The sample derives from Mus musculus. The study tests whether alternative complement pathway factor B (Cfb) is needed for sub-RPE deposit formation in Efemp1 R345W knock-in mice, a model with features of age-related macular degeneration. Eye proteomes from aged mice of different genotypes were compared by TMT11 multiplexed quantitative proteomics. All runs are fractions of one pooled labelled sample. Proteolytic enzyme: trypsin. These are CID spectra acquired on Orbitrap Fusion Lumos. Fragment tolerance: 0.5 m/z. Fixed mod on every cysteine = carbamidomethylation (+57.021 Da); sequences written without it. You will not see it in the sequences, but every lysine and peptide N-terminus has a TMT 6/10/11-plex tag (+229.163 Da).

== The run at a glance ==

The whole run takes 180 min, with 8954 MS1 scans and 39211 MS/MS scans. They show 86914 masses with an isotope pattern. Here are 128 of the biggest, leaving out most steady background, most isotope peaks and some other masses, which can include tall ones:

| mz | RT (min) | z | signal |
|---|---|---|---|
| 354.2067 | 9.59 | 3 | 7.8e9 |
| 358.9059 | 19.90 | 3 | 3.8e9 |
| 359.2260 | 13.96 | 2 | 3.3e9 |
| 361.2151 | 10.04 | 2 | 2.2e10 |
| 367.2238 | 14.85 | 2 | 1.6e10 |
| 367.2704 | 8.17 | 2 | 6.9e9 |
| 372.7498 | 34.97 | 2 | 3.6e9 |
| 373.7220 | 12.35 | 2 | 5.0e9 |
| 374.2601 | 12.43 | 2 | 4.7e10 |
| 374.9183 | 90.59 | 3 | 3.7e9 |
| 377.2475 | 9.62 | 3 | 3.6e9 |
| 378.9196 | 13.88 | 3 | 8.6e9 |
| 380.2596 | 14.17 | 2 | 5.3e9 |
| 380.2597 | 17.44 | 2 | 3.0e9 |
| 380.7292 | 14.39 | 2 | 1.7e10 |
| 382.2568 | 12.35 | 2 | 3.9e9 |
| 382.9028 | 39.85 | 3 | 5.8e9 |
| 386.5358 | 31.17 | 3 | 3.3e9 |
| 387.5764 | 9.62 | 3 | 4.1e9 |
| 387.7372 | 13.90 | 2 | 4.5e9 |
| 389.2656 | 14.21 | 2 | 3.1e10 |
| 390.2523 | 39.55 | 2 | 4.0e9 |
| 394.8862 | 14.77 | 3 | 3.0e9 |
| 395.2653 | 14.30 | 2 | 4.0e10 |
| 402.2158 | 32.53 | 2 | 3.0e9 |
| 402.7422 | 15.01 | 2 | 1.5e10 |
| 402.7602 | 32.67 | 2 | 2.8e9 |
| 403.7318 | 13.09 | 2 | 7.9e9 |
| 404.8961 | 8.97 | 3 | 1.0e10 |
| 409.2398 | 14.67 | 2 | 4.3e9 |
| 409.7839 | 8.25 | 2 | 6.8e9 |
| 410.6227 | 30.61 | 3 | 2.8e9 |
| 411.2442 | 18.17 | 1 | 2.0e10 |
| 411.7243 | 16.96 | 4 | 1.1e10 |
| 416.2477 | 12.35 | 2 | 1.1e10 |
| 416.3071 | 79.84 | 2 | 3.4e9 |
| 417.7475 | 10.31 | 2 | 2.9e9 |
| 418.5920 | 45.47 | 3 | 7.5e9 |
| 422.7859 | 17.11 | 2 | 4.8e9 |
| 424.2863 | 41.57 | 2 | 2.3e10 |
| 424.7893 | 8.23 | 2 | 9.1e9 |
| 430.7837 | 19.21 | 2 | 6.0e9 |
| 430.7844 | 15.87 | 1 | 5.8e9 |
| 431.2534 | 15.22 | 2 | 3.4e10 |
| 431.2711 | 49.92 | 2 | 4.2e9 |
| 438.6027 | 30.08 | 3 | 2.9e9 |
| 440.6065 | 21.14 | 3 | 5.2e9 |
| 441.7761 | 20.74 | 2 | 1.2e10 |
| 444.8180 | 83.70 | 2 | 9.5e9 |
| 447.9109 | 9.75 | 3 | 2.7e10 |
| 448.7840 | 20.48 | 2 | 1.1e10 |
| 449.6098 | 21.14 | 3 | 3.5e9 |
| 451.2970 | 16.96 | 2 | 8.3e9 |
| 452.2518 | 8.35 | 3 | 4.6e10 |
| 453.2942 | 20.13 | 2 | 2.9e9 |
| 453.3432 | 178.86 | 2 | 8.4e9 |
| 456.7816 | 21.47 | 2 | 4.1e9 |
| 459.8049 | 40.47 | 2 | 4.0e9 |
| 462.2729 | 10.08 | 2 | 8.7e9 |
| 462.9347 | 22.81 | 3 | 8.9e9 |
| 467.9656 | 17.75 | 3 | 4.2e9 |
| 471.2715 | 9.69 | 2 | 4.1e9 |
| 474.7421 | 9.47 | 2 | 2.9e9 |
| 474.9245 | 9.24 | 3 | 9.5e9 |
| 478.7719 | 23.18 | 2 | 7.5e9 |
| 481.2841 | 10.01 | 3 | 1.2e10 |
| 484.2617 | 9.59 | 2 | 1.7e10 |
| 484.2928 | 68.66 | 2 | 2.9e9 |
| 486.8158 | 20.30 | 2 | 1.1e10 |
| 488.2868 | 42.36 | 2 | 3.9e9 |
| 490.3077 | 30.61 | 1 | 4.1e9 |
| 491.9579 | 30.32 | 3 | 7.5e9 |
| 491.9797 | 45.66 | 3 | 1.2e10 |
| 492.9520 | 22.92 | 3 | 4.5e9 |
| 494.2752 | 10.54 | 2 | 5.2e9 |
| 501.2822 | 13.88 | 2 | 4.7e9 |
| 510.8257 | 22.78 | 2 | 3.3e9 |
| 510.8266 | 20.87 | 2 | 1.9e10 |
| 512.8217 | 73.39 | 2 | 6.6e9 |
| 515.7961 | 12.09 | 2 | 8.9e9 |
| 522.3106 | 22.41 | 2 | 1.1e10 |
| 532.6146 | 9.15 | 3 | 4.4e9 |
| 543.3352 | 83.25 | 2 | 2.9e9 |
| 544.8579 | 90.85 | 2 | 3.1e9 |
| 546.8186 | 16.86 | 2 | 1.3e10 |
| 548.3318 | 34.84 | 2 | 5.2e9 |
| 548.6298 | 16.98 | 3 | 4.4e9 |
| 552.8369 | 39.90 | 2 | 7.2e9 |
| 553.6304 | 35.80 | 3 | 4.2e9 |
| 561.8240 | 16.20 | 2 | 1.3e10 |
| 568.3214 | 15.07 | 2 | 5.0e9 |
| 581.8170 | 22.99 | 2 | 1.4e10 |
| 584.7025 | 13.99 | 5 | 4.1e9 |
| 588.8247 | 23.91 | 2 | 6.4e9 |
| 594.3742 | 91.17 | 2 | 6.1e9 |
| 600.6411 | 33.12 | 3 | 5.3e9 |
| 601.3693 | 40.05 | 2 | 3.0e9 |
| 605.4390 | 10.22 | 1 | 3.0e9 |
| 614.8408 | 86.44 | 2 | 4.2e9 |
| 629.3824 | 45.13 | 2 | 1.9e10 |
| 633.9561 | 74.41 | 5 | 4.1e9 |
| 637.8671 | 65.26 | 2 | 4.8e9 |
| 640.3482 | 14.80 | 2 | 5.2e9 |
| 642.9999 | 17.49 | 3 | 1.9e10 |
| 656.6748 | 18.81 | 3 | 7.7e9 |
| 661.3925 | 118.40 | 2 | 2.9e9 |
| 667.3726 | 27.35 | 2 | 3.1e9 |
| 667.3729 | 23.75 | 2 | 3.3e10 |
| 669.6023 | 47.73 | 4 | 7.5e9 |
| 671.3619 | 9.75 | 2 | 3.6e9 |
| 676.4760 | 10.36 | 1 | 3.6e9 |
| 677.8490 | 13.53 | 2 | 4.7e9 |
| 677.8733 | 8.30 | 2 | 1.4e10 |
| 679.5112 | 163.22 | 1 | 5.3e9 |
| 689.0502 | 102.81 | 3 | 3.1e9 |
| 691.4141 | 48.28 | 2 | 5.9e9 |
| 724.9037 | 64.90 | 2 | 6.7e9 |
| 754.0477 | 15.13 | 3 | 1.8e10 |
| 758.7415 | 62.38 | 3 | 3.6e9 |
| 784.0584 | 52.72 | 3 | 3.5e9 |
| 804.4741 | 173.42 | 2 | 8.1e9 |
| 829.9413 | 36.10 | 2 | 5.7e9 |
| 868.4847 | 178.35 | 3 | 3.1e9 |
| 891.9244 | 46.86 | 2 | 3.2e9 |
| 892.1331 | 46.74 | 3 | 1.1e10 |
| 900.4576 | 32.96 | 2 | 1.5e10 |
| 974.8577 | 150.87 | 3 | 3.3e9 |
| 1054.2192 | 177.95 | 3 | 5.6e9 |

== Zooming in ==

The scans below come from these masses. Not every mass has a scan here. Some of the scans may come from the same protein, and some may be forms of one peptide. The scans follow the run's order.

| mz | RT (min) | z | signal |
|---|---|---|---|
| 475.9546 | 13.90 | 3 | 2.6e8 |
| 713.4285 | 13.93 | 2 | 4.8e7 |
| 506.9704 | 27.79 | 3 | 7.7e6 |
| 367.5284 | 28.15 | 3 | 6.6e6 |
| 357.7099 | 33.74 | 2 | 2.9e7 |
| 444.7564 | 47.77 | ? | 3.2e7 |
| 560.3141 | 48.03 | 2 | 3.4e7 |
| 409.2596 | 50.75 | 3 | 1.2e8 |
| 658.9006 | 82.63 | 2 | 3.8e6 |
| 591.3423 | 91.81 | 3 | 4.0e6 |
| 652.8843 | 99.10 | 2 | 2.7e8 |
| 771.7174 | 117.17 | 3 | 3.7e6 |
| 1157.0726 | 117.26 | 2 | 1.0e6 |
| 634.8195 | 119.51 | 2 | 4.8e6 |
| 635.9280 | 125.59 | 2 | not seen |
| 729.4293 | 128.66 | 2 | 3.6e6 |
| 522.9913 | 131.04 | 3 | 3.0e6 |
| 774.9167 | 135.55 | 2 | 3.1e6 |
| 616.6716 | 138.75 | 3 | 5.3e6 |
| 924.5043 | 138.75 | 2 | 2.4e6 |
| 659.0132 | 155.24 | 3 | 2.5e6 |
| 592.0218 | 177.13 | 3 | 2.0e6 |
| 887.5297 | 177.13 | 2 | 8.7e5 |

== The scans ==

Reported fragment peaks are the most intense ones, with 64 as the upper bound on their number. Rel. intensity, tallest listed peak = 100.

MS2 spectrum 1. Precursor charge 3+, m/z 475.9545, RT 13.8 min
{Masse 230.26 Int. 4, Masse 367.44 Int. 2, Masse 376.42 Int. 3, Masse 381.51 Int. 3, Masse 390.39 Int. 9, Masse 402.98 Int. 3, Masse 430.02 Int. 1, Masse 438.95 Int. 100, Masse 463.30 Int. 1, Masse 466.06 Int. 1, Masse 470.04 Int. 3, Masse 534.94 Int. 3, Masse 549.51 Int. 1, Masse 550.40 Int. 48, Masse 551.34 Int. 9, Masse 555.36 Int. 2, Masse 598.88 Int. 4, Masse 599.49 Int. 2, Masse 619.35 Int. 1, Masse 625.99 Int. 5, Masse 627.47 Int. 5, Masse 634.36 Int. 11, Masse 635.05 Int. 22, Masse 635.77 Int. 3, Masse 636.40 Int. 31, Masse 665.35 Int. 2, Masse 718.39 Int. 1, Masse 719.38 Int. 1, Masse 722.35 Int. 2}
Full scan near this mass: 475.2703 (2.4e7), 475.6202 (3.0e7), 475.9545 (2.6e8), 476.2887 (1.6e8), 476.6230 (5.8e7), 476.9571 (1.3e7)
Matched peaks: b4^2+ 438.95, y3 550.40, y3 isotope 551.34, b3^2+ 381.51, precursor-H2O^3+ 470.04
Proposed sequence: SSKDSSK (99%)
Source protein: Protein AF-9 (Mllt3, A2AM29) (or a close relative)

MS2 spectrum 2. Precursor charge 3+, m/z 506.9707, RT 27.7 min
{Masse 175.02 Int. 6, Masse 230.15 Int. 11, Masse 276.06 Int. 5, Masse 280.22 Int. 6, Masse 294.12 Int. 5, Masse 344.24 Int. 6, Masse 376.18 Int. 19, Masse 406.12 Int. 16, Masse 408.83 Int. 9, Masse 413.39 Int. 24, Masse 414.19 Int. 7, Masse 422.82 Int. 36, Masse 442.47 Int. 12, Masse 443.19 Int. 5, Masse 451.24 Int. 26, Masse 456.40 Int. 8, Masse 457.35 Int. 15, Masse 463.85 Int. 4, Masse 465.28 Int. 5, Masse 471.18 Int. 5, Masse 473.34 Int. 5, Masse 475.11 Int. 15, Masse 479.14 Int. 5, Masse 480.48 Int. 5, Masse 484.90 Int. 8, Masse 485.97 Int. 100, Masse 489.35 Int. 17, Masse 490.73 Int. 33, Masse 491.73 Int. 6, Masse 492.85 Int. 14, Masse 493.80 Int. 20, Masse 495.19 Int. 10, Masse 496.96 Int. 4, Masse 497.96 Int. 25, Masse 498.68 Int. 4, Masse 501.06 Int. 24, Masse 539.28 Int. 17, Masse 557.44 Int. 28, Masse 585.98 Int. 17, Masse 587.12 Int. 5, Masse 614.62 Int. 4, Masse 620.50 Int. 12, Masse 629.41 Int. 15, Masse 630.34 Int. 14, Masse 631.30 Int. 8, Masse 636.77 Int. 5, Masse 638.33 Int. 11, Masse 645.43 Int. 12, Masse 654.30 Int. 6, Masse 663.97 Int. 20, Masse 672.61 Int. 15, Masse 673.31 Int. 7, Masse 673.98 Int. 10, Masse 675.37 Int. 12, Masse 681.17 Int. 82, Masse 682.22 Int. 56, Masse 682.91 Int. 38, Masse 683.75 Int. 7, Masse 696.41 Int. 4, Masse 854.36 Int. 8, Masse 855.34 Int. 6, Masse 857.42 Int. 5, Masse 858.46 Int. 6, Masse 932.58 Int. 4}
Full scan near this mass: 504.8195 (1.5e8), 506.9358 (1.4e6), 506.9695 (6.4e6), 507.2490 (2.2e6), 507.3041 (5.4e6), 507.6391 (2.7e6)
Matched peaks: b3^2+ 422.82, b6^2+ 557.44, b4^2+ 451.24, precursor-H2O^3+ 501.06, b9-H2O^2+ 663.97, b7^2+ 585.98, y4 406.12, b8^2+ 629.41, b8-H2O^2+ 620.50, y7 675.37, y9 932.58
Proposed sequence: KQEGIVGSSR (98%)
Source protein: H(+)/Cl(-) exchange transporter 3 (Clcn3, P51791)

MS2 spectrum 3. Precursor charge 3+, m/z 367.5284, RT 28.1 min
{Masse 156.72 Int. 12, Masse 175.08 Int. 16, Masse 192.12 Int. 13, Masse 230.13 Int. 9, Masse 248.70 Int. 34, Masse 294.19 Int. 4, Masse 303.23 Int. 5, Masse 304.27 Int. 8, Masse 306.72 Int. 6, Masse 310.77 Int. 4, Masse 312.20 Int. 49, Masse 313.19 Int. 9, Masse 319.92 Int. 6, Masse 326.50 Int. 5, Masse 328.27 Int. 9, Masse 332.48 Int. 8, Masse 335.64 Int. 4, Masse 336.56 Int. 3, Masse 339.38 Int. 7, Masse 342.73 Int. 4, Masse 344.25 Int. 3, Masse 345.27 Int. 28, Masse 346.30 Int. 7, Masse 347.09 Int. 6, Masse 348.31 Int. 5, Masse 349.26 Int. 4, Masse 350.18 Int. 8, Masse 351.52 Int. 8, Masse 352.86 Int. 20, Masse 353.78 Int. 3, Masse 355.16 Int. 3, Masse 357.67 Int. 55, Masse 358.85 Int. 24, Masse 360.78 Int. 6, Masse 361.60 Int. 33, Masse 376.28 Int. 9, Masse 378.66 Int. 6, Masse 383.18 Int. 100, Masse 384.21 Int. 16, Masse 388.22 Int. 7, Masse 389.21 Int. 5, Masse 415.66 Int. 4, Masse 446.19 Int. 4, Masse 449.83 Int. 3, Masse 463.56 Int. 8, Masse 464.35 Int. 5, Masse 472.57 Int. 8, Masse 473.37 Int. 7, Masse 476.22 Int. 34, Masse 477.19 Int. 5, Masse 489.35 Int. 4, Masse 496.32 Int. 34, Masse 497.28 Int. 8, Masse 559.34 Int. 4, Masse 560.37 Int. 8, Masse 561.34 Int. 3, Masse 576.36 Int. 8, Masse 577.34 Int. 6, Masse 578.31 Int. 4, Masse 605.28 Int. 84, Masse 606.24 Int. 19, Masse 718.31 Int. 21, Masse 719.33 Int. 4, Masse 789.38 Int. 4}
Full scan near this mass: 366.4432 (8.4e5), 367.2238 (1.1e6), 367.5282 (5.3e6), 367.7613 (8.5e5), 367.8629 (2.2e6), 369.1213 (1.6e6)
Matched peaks: y3 383.18, b3 605.28, y2 312.20, y4 496.32, y4^2+ 248.70, b2 476.22, precursor-H2O^3+ 361.60, b1 345.27, b4 718.31, b3 isotope 606.24, y1 175.08, y3 isotope 384.21, y3^2+ 192.12, y2^2+ 156.72, y4 isotope 497.28, y6^2+ 378.66, b2 isotope 477.19, b4 isotope 719.33, b5 789.38, y2-H2O 294.19
Proposed sequence: DMELAHR (99%)
Source protein: Rho guanine nucleotide exchange factor 11 (Arhgef11, Q68FM7)

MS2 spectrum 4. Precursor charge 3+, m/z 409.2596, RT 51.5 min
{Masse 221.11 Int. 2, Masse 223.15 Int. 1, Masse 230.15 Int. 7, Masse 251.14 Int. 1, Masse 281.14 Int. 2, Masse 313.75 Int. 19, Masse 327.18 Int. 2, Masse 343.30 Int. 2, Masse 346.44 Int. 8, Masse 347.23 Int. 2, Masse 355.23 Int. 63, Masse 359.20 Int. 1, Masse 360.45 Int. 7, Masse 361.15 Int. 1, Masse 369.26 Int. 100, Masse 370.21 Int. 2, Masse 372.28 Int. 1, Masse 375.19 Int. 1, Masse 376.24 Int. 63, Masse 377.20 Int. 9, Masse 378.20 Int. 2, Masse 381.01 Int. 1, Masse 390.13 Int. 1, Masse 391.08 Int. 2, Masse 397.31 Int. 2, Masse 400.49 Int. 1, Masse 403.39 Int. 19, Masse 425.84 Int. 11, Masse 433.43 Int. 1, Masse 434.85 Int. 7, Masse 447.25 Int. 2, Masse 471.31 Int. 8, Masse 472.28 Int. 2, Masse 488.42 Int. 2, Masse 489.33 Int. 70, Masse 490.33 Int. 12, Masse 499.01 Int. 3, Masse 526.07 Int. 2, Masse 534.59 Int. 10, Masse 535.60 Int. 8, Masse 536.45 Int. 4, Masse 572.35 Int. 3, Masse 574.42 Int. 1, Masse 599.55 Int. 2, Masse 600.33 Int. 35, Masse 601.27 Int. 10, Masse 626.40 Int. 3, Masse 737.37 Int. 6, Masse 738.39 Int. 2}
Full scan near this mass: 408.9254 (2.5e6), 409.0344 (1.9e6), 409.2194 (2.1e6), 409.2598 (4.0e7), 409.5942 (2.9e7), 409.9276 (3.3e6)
Matched peaks: b5^2+ 369.26, y2 489.33, y1 376.24, b4 600.33, y3^2+ 313.75, precursor-H2O^3+ 403.39, y2 isotope 490.33, b6^2+ 425.84, b4 isotope 601.27, y1 isotope 377.20, y5^2+ 434.85, b5 737.37, y3 626.40, b5 isotope 738.39
Proposed sequence: AGLEHLK (90%); else DIAAHIK (5%)
More than one peptide fits the precursor and some of the fragments.
Source protein: Golgb1 protein (Golgb1, B2RWW2)

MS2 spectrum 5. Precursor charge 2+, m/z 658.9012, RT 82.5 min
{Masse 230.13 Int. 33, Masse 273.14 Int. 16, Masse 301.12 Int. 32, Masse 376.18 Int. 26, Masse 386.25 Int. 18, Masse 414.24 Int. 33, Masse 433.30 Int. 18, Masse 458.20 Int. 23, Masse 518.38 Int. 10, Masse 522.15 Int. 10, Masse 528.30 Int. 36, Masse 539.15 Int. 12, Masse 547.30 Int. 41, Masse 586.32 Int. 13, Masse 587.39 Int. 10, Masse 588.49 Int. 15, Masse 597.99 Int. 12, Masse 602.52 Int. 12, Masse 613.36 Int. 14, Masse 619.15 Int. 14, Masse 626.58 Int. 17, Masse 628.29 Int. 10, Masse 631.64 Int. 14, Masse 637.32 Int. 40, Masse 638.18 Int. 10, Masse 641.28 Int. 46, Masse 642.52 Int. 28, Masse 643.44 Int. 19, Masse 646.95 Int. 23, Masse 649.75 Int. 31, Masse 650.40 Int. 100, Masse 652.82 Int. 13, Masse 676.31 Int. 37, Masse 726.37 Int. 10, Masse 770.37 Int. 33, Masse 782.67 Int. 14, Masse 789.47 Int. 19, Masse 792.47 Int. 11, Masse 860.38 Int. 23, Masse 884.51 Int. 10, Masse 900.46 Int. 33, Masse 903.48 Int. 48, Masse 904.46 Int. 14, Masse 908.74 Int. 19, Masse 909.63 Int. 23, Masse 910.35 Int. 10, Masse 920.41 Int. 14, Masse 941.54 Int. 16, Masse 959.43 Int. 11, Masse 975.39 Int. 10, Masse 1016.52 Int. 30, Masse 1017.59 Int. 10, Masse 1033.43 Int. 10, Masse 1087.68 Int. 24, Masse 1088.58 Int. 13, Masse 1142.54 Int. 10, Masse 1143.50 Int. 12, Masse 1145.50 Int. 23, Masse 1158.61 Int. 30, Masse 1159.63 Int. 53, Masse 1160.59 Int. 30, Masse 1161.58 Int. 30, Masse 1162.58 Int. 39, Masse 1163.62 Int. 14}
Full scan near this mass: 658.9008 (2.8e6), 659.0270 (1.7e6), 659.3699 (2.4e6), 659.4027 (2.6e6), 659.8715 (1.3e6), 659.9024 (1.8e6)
Matched peaks: y6 903.48, b4 641.28, y3 547.30, y4 676.31, b3 528.30, b2 414.24, b5 770.37, b1 301.12, precursor-H2O^2+ 649.75, y7 1016.52, y1 376.18, y5 789.47, y2 433.30, a2 386.25, a1 273.14, b7 941.54, a4 613.36, y6 isotope 904.46, y7 isotope 1017.59, b6 884.51
Proposed sequence: AINIENGK (99%)
Source protein: Aconitate hydratase, mitochondrial (Aco2, Q99KI0)

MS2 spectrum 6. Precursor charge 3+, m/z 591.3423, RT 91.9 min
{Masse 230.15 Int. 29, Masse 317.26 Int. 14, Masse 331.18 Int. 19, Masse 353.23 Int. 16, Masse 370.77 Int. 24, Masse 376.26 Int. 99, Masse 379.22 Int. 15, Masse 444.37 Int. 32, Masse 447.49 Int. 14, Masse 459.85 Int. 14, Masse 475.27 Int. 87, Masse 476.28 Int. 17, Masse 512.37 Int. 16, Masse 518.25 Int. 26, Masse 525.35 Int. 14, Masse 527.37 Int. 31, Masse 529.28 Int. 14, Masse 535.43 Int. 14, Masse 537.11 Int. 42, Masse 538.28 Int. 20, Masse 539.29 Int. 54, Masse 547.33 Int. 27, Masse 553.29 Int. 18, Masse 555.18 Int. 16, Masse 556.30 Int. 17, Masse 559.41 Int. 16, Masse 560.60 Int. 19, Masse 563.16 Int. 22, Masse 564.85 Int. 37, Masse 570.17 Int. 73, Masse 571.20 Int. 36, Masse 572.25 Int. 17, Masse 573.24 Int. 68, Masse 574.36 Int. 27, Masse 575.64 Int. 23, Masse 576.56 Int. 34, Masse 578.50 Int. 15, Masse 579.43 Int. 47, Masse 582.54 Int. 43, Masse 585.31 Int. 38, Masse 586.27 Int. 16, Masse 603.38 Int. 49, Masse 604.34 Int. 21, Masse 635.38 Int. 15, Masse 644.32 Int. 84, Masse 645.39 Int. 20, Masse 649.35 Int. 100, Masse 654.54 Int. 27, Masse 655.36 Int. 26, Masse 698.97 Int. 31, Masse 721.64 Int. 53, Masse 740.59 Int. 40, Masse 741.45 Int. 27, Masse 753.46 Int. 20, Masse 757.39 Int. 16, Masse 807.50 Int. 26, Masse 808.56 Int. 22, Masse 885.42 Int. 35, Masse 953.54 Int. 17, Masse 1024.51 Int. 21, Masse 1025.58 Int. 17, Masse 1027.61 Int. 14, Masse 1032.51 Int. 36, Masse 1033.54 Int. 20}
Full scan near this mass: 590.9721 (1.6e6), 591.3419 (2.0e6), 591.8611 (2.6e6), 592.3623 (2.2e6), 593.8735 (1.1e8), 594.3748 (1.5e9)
Matched peaks: b9^2+ 649.35, y1 376.26, y2 475.27, b4 644.32, y10^2+ 721.64, y3 603.38, y4 740.59, y7^2+ 564.85, b7 1032.51, b6 885.42, y5^2+ 444.37, b10^2+ 698.97, y3 isotope 604.34, b7 isotope 1033.54, b4 isotope 645.39, b1 331.18, y2 isotope 476.28, b5 757.39, b5^2+ 379.22
Proposed sequence: TPSEIQFHQVK (99%)
Source protein: Mitogen-activated protein kinase kinase kinase kinase 2 (Map4k2, Q61161)

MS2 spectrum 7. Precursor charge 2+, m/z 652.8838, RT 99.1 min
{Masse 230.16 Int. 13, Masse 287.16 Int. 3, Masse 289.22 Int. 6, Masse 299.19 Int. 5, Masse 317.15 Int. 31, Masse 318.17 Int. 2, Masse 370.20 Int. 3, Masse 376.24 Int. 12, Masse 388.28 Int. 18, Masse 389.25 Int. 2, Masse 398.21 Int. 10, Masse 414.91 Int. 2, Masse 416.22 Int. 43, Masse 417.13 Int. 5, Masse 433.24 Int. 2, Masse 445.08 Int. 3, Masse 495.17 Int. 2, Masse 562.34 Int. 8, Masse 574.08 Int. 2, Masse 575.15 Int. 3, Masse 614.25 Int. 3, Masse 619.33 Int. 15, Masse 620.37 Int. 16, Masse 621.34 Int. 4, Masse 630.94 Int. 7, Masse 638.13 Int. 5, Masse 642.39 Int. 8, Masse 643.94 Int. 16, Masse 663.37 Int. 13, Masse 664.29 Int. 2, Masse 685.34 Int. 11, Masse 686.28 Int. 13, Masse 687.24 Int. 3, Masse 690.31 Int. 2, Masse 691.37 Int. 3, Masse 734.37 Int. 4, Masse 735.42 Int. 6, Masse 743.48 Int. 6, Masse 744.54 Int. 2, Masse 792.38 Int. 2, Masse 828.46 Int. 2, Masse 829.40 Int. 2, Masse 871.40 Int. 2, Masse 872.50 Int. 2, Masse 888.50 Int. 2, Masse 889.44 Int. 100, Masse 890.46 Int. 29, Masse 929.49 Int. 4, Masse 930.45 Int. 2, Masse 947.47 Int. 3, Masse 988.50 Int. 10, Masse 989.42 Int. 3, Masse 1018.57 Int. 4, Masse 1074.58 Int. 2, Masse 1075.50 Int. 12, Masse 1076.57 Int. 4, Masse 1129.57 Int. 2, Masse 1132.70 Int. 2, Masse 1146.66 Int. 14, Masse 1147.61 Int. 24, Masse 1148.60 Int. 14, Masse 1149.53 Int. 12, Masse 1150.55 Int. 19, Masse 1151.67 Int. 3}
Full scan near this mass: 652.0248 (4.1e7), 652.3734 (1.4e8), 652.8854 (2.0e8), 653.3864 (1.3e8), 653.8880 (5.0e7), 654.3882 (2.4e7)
Matched peaks: y5 889.44, b2 416.22, b1 317.15, y5 isotope 890.46, a2 388.28, precursor-H2O^2+ 643.94, y3 663.37, y1 376.24, b2-H2O 398.21, y6 988.50, b4 642.39, y2 562.34, a1 289.22, b5 743.48, b2 isotope 417.13, b6 929.49, y6 isotope 989.42, y3 isotope 664.29, y5-H2O 871.40, y4 792.38, b5 isotope 744.54, b6 isotope 930.45
Proposed sequence: SVPETWK (99%)
Source protein: Peripherin-2 (Prph2, P15499)

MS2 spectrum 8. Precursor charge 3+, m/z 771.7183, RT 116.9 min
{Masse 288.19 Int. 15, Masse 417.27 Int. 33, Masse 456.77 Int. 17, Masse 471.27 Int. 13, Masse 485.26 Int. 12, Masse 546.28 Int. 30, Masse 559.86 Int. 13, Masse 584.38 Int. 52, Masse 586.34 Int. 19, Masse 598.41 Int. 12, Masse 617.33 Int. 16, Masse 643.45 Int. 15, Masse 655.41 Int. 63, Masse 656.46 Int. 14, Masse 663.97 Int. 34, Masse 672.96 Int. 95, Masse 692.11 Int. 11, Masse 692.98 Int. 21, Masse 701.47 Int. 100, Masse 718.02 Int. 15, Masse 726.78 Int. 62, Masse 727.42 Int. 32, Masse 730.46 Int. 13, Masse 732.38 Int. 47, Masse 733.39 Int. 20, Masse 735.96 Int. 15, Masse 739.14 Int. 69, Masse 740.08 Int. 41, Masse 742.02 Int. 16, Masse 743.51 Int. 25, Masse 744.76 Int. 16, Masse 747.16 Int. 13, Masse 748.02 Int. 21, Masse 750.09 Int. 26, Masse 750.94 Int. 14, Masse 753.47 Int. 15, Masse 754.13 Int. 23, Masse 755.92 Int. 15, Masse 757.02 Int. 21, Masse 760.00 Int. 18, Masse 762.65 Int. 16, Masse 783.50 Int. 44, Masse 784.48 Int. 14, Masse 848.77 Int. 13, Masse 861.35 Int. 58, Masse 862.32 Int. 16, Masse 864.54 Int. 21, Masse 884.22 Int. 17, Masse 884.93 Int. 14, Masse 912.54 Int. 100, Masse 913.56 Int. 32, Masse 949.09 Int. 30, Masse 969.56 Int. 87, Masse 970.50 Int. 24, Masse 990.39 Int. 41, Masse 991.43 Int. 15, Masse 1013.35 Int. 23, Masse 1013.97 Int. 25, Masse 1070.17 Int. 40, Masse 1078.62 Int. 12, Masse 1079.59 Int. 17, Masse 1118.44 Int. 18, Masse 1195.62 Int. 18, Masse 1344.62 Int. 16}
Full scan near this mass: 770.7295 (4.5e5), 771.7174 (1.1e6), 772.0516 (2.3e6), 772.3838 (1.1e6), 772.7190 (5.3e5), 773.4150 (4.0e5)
Matched peaks: b6 912.54, y12^2+ 701.47, y11^2+ 672.96, b7 969.56, b4 655.41, b11^2+ 726.78, y7 861.35, b3 584.38, y6 732.38, b5 783.50, y8 990.39, b17^2+ 1070.17, y3 417.27, b6 isotope 913.56, y4 546.28, b15^2+ 949.09, b16^2+ 1013.97, b7 isotope 970.50, y13-H2O^2+ 757.02, y6 isotope 733.39, y9 1118.44, b9 1195.62, y11 1344.62, y7 isotope 862.32, y5 617.33, y2 288.19, b11-H2O^2+ 718.02, y8 isotope 991.43, b14^2+ 884.93, b5 isotope 784.48, b4 isotope 656.46, y9^2+ 559.86, b2 471.27, b13^2+ 848.77, b9^2+ 598.41
Proposed sequence: QLLAQEGPEQEEDAEELR (99%)
Source protein: Rho guanine nucleotide exchange factor 11 (Arhgef11, Q68FM7)

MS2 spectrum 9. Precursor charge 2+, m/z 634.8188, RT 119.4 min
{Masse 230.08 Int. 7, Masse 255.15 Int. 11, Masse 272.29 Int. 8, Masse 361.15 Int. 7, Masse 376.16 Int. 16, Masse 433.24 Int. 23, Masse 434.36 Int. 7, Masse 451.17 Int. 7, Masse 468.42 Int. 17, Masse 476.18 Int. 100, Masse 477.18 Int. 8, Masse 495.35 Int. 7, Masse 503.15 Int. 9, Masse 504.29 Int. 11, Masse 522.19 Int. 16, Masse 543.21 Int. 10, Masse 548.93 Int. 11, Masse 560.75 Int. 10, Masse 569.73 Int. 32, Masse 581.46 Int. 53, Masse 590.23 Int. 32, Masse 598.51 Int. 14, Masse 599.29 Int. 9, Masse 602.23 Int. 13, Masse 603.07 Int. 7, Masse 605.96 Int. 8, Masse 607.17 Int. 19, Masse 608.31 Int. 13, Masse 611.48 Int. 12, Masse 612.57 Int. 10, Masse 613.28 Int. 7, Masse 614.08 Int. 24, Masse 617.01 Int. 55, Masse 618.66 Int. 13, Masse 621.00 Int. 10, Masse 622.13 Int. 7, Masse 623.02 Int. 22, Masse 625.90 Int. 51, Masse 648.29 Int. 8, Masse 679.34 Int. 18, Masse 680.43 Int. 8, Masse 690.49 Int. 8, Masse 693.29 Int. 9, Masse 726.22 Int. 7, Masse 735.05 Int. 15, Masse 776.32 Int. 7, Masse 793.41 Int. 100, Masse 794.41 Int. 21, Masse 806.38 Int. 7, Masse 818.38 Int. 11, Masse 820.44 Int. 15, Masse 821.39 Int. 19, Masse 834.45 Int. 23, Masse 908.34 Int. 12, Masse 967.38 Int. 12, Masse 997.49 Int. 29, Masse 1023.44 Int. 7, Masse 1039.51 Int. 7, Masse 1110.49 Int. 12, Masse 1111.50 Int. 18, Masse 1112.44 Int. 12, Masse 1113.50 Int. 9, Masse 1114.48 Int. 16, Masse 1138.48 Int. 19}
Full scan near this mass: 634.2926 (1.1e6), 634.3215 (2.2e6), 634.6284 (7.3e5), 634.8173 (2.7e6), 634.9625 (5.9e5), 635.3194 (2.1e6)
Matched peaks: b2 476.18, y6 793.41, precursor-H2O^2+ 625.90, b3 590.23, b6 997.49, b5 834.45, y6 isotope 794.41, y5 679.34, y7 908.34, y2-NH3 255.15, b2 isotope 477.18, y2 272.29, y5 isotope 680.43, y6-NH3 776.32, a5 806.38, b1 361.15
Proposed sequence: MDNPFYPR (95%)
Source protein: Protein kinase C theta type (Prkcq, Q02111)

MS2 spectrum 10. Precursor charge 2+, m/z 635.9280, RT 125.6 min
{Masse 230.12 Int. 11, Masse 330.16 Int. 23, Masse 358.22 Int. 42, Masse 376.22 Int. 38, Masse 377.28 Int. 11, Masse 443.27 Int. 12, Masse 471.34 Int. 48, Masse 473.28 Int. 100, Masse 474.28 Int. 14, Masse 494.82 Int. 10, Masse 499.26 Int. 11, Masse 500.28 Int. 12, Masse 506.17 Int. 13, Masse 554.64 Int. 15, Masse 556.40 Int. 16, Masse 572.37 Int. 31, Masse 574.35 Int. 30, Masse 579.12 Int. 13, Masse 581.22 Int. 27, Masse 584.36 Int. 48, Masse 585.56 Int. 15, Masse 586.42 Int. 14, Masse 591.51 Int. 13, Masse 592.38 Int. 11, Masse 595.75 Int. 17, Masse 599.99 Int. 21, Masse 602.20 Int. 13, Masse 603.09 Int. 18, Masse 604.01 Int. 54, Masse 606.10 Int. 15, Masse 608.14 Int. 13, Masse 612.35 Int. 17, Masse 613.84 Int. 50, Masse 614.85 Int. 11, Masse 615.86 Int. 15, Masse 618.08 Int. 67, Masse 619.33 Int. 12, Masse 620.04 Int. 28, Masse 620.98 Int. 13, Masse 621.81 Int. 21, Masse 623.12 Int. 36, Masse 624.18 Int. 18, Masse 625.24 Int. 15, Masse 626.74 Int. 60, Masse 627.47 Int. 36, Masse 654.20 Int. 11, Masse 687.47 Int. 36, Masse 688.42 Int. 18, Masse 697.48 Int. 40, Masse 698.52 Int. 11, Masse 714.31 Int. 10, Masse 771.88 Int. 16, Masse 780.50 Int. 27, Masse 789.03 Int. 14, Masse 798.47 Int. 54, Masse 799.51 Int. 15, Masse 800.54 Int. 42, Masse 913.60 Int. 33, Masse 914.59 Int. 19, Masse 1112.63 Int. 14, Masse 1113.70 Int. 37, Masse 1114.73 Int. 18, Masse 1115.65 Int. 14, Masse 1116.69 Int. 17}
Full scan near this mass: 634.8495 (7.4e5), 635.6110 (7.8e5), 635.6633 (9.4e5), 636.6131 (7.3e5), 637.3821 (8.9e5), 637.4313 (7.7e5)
Matched peaks: y2 473.28, precursor-H2O^2+ 626.74, b5 798.47, b3 584.36, b2 471.34, b1 358.22, y5 800.54, b4 697.48, y1 376.22, y4 687.47, y6 913.60, y3 574.35, b5-H2O 780.50, a1 330.16, y6 isotope 914.59, y4 isotope 688.42, a3 556.40, b5 isotope 799.51, b3 isotope 585.56, y2 isotope 474.28, a2 443.27, b4 isotope 698.52, y1 isotope 377.28
Proposed sequence: QILLTPK (99%)
Source protein: Beta-gamma crystallin domain containing 3 (Crybg3, A0A338P6N4)

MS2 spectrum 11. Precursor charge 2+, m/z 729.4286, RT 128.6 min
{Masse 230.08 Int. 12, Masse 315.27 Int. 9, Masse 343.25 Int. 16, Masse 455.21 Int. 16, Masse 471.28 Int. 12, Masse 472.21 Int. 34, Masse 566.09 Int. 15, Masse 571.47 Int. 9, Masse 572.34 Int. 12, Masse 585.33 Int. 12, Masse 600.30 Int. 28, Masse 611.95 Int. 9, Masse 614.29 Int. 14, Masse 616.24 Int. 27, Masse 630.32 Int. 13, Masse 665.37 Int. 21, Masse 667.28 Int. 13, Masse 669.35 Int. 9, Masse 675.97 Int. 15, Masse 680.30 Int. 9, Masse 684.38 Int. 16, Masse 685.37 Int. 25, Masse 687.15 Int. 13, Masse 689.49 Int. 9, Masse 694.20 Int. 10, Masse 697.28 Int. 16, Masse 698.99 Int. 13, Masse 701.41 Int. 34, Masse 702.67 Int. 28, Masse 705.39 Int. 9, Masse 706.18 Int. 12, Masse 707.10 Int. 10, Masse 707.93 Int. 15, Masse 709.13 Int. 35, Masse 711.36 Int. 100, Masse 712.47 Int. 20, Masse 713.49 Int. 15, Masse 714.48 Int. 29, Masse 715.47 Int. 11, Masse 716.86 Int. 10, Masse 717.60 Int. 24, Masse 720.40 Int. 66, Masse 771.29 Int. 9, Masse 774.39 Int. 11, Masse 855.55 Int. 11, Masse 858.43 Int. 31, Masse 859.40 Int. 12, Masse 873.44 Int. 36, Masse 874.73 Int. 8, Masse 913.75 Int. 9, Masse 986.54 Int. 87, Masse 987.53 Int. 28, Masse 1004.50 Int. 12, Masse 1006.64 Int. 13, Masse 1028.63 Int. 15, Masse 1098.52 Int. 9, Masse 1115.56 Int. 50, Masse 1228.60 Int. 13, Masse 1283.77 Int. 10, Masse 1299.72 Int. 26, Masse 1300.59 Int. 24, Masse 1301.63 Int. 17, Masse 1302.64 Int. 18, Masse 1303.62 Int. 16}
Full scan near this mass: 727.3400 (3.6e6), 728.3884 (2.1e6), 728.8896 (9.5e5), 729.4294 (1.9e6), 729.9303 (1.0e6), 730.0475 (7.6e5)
Matched peaks: b7 986.54, precursor-H2O^2+ 720.40, y10 1115.56, b6 873.44, y4 472.21, y8 858.43, b3 600.30, y9 987.53, y4-NH3 455.21, b1 343.25, y6 684.38, a3 572.34, y5 585.33, y8 isotope 859.40, b2 471.28, b5 774.39, b10 1283.77, a1 315.27, y10-NH3 1098.52, b4-H2O 669.35, y7 771.29
Proposed sequence: LQESSVIPLSR (99%)
Source protein: 8-oxo-dGDP phosphatase NUDT18 (Nudt18, Q3U2V3)

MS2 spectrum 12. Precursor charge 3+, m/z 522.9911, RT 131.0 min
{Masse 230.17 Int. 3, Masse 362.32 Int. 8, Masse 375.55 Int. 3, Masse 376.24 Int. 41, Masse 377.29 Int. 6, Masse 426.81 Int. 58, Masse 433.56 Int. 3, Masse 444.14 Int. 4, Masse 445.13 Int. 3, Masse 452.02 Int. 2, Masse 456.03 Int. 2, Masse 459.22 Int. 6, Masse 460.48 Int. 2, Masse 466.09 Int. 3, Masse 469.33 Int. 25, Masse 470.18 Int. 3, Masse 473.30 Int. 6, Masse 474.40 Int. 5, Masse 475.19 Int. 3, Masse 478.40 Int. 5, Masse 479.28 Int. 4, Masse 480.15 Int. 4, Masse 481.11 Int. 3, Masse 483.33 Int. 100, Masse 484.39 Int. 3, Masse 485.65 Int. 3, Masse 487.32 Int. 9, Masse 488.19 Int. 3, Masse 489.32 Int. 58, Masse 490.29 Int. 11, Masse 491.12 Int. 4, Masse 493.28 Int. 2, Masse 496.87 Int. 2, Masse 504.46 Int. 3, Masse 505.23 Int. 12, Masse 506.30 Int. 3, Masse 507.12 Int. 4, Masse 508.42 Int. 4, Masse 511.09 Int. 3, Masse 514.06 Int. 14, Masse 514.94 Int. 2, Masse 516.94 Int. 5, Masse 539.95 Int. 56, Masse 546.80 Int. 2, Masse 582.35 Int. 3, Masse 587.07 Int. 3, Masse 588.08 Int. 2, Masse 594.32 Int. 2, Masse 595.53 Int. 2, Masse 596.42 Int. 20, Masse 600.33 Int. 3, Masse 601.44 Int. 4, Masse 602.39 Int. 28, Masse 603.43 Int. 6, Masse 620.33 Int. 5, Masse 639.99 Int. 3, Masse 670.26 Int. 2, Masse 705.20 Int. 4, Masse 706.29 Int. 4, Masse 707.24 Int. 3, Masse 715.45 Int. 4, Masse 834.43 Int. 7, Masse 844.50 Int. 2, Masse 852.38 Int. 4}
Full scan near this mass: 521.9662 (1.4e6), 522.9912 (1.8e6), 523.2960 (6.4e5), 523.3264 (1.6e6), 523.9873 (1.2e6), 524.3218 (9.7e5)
Matched peaks: b6^2+ 483.33, b5^2+ 426.81, y2 489.32, b7^2+ 539.95, y1 376.24, y3 602.39, b8^2+ 596.42, y2 isotope 490.29, y6^2+ 487.32, y1 isotope 377.29, y3 isotope 603.43, y4 715.45, b5 852.38, b3 594.32, y5 844.50
Proposed sequence: NHLEEILIK (99%)
Source protein: HEAT repeat-containing protein 1 (Heatr1, G3X9B1)

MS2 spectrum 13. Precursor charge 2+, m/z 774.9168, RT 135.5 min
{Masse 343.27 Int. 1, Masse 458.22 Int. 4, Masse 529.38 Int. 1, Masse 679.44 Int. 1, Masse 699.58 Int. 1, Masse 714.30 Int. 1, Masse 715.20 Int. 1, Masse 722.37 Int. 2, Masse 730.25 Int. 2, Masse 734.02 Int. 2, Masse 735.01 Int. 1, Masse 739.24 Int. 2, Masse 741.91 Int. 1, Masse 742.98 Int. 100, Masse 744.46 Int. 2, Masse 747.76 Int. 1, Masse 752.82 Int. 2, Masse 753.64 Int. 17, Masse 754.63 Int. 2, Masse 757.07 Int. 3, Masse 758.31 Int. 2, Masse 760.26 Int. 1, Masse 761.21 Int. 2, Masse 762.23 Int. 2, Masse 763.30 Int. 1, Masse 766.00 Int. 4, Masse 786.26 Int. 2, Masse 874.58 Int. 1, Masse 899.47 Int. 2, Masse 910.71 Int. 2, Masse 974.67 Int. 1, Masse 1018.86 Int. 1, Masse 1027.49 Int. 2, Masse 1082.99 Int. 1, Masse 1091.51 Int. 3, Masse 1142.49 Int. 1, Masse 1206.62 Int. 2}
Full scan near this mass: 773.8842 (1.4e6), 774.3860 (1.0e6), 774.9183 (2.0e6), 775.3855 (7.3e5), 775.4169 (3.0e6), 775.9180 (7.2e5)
Matched peaks: b2 458.22, precursor-H2O^2+ 766.00, y9 1091.51, b6 899.47
Proposed sequence: IDAQEIM(+15.99)QSLR (90%)
Source protein: Mitochondrial adenyl nucleotide antiporter SLC25A25 (Slc25a25, A2ASZ8)

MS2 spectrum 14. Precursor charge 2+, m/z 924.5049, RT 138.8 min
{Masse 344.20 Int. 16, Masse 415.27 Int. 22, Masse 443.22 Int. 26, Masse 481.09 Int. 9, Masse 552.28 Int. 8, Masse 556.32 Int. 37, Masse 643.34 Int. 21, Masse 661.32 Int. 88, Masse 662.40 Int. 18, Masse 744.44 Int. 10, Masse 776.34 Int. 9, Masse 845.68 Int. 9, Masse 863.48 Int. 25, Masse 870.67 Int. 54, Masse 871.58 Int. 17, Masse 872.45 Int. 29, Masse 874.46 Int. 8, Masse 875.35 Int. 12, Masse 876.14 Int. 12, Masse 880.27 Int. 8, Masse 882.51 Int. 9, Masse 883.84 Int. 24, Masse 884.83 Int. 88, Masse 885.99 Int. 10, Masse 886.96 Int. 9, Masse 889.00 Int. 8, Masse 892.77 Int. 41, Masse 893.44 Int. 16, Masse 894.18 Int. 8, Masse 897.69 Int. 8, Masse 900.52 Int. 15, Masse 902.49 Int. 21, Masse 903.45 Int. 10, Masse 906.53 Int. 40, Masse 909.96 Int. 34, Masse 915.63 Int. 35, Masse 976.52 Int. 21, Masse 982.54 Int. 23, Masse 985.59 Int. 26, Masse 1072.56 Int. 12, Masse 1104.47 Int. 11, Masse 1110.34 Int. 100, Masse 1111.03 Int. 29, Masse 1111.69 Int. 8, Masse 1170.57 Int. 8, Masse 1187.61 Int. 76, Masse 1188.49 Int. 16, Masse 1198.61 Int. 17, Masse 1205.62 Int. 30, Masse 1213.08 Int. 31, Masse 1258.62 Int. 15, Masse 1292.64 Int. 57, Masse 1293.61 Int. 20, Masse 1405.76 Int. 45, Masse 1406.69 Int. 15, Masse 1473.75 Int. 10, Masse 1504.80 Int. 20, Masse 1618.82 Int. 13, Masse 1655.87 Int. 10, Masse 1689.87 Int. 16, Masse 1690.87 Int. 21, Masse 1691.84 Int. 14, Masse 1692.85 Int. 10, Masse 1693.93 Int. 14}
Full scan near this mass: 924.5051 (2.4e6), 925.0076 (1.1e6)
Matched peaks: y6 661.32, b9 1187.61, y12 1292.64, y13 1405.76, b3 556.32, precursor-H2O^2+ 915.63, y11 1205.62, b6 872.45, b2 443.22, b7 985.59, y8 863.48, a2 415.27, b4 643.34, y9 976.52, y12 isotope 1293.61, y14 1504.80, y6 isotope 662.40, b1 344.20, b9 isotope 1188.49, b10 1258.62, y13 isotope 1406.69, b8 1072.56, y10 1104.47, b12 1473.75, b5 744.44, b14-H2O 1655.87, y7 776.34, b9-NH3 1170.57
Proposed sequence: NVLSTQLSDASQSLR (99%)
Source protein: Golgb1 protein (Golgb1, B2RWW2)

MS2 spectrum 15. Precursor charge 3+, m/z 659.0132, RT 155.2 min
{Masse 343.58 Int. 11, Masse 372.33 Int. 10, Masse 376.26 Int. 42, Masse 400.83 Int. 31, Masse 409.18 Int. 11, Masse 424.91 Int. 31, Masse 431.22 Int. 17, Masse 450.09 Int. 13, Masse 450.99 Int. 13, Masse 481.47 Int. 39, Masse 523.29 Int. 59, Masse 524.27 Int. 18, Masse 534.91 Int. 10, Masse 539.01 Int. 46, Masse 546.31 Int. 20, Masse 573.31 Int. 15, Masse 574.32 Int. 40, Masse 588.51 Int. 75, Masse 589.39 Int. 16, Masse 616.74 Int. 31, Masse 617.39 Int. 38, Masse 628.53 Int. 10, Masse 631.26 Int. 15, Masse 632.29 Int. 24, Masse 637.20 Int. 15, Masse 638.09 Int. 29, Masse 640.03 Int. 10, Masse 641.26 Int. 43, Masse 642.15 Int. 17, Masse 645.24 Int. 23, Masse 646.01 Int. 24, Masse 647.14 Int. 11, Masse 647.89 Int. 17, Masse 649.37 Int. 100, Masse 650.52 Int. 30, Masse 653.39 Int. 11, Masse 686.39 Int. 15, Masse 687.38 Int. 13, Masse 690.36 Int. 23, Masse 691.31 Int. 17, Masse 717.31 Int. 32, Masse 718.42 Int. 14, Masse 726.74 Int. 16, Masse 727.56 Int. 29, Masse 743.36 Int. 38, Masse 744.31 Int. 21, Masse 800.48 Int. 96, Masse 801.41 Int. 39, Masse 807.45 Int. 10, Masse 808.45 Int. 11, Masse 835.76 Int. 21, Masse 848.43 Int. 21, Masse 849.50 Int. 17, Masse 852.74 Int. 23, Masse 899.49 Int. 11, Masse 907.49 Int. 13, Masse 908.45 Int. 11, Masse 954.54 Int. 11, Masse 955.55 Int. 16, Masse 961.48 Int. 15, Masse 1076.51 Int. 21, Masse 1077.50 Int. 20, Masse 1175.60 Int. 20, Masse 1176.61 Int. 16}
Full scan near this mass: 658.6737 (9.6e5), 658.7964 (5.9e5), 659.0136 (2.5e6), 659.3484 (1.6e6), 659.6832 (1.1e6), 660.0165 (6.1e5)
Matched peaks: y5 or b13^2+ 800.48, b9^2+ 588.51, y2 523.29, b8^2+ 539.01, y1 376.26, b7^2+ 481.47, y4 743.36, b5 717.31, y5^2+ 400.83, b10^2+ 616.74, b11^2+ 645.24, b8 1076.51, b6 848.43, y4 isotope 744.31, b9 1175.60, y2 isotope 524.27, b9 isotope 1176.61, y3 686.39, b7 961.48, b5 isotope 718.42, y6 899.49, y4^2+ 372.33
Proposed sequence: ETSGLMLDVGGYM(+15.99)K (99%)
Source protein: Phospholysine phosphohistidine inorganic pyrophosphate phosphatase (Lhpp, Q9D7I5)

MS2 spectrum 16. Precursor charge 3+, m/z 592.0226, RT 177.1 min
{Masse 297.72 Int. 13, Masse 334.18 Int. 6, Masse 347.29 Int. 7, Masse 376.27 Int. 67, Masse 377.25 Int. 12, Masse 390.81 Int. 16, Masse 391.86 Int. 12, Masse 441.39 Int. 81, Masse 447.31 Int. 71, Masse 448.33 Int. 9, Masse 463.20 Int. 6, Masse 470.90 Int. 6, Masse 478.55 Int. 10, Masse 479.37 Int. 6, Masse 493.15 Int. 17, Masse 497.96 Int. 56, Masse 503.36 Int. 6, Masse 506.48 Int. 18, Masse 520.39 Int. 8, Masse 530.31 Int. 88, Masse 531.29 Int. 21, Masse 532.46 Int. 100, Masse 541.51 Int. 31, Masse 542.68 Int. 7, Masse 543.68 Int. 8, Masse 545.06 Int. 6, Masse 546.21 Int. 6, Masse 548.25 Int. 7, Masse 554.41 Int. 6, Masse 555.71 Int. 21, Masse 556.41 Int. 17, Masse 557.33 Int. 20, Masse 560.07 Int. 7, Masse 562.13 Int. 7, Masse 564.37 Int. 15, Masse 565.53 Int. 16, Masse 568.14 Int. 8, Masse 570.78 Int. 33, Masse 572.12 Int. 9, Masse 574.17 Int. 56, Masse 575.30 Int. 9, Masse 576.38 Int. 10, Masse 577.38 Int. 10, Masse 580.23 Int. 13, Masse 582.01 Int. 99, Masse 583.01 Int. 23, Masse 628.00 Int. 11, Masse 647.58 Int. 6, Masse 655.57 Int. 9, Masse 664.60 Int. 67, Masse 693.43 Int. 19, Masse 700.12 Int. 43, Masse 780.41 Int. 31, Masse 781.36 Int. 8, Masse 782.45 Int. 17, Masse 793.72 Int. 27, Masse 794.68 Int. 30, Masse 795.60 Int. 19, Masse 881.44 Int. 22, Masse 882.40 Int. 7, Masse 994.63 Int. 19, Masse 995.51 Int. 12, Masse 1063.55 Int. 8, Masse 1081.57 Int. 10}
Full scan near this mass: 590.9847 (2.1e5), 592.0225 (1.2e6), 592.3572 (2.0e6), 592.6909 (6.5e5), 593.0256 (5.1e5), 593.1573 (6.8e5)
Matched peaks: b8-H2O^2+ 532.46, b9-H2O^2+ 582.01, b6^2+ 441.39, y2 447.31, b10^2+ 664.60, y1 376.27, b7^2+ 497.96, b11^2+ 700.12, b8^2+ 541.51, y5 780.41, b6 881.44, b3 557.33, y4 693.43, b7 994.63, b5 782.45, y5^2+ 390.81, y3^2+ 297.72, y1 isotope 377.25, b7 isotope 995.51, y3-H2O 576.38, b8 1081.57, b10-H2O^2+ 655.57, y2 isotope 448.33, y5 isotope 781.36, y4^2+ 347.29, b6 isotope 882.40
Proposed sequence: DVLPQVLSVM(+15.99)AK (99%)
Source protein: PNMA family member 8B (Pnma8b, G3X9N3)

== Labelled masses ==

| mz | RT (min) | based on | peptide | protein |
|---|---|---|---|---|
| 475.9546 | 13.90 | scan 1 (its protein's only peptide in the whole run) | SSKDSSK | Mllt3 (or a close relative) (rests on one peptide) |
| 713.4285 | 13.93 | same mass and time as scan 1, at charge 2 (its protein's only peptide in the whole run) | SSKDSSK | Mllt3 (or a close relative) (rests on one peptide) |
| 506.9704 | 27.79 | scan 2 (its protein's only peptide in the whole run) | KQEGIVGSSR | Clcn3 (rests on one peptide) |
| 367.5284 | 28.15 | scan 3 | DMELAHR | Arhgef11 |
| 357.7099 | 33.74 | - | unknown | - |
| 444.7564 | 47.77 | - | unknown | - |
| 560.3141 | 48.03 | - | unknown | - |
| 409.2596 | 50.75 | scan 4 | AGLEHLK | Golgb1 |
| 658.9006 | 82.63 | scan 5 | AINIENGK | Aco2 |
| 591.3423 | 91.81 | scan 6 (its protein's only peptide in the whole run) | TPSEIQFHQVK | Map4k2 (rests on one peptide) |
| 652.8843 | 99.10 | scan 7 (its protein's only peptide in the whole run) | SVPETWK | Prph2 (rests on one peptide) |
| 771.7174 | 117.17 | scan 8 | QLLAQEGPEQEEDAEELR | Arhgef11 |
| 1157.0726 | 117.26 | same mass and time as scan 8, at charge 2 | QLLAQEGPEQEEDAEELR | Arhgef11 |
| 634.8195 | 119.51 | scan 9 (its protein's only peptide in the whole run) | MDNPFYPR | Prkcq (rests on one peptide) |
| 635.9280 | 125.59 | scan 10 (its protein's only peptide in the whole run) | QILLTPK | Crybg3 (rests on one peptide) |
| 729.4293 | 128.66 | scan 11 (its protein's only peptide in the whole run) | LQESSVIPLSR | Nudt18 (rests on one peptide) |
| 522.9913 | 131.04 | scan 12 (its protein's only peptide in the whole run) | NHLEEILIK | Heatr1 (rests on one peptide) |
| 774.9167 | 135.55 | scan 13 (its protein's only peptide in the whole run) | IDAQEIM(+15.99)QSLR | Slc25a25 (rests on one peptide) |
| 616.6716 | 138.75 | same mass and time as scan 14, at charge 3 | NVLSTQLSDASQSLR | Golgb1 |
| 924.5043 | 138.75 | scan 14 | NVLSTQLSDASQSLR | Golgb1 |
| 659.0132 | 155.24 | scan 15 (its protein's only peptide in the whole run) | ETSGLMLDVGGYM(+15.99)K | Lhpp (rests on one peptide) |
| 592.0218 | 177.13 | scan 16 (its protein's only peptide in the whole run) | DVLPQVLSVM(+15.99)AK | Pnma8b (rests on one peptide) |
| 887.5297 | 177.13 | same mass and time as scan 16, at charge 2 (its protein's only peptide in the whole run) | DVLPQVLSVM(+15.99)AK | Pnma8b (rests on one peptide) |

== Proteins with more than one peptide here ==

- Scans 3 and 8: 2 peptides of Rho guanine nucleotide exchange factor 11 (Arhgef11, Q68FM7). These scans cover residues 1173-1190 and 1471-1477 of its 1552 residues.
- Scans 4 and 14: 2 peptides of Golgb1 protein (Golgb1, B2RWW2). These scans cover residues 1371-1377 and 3042-3056 of its 3238 residues.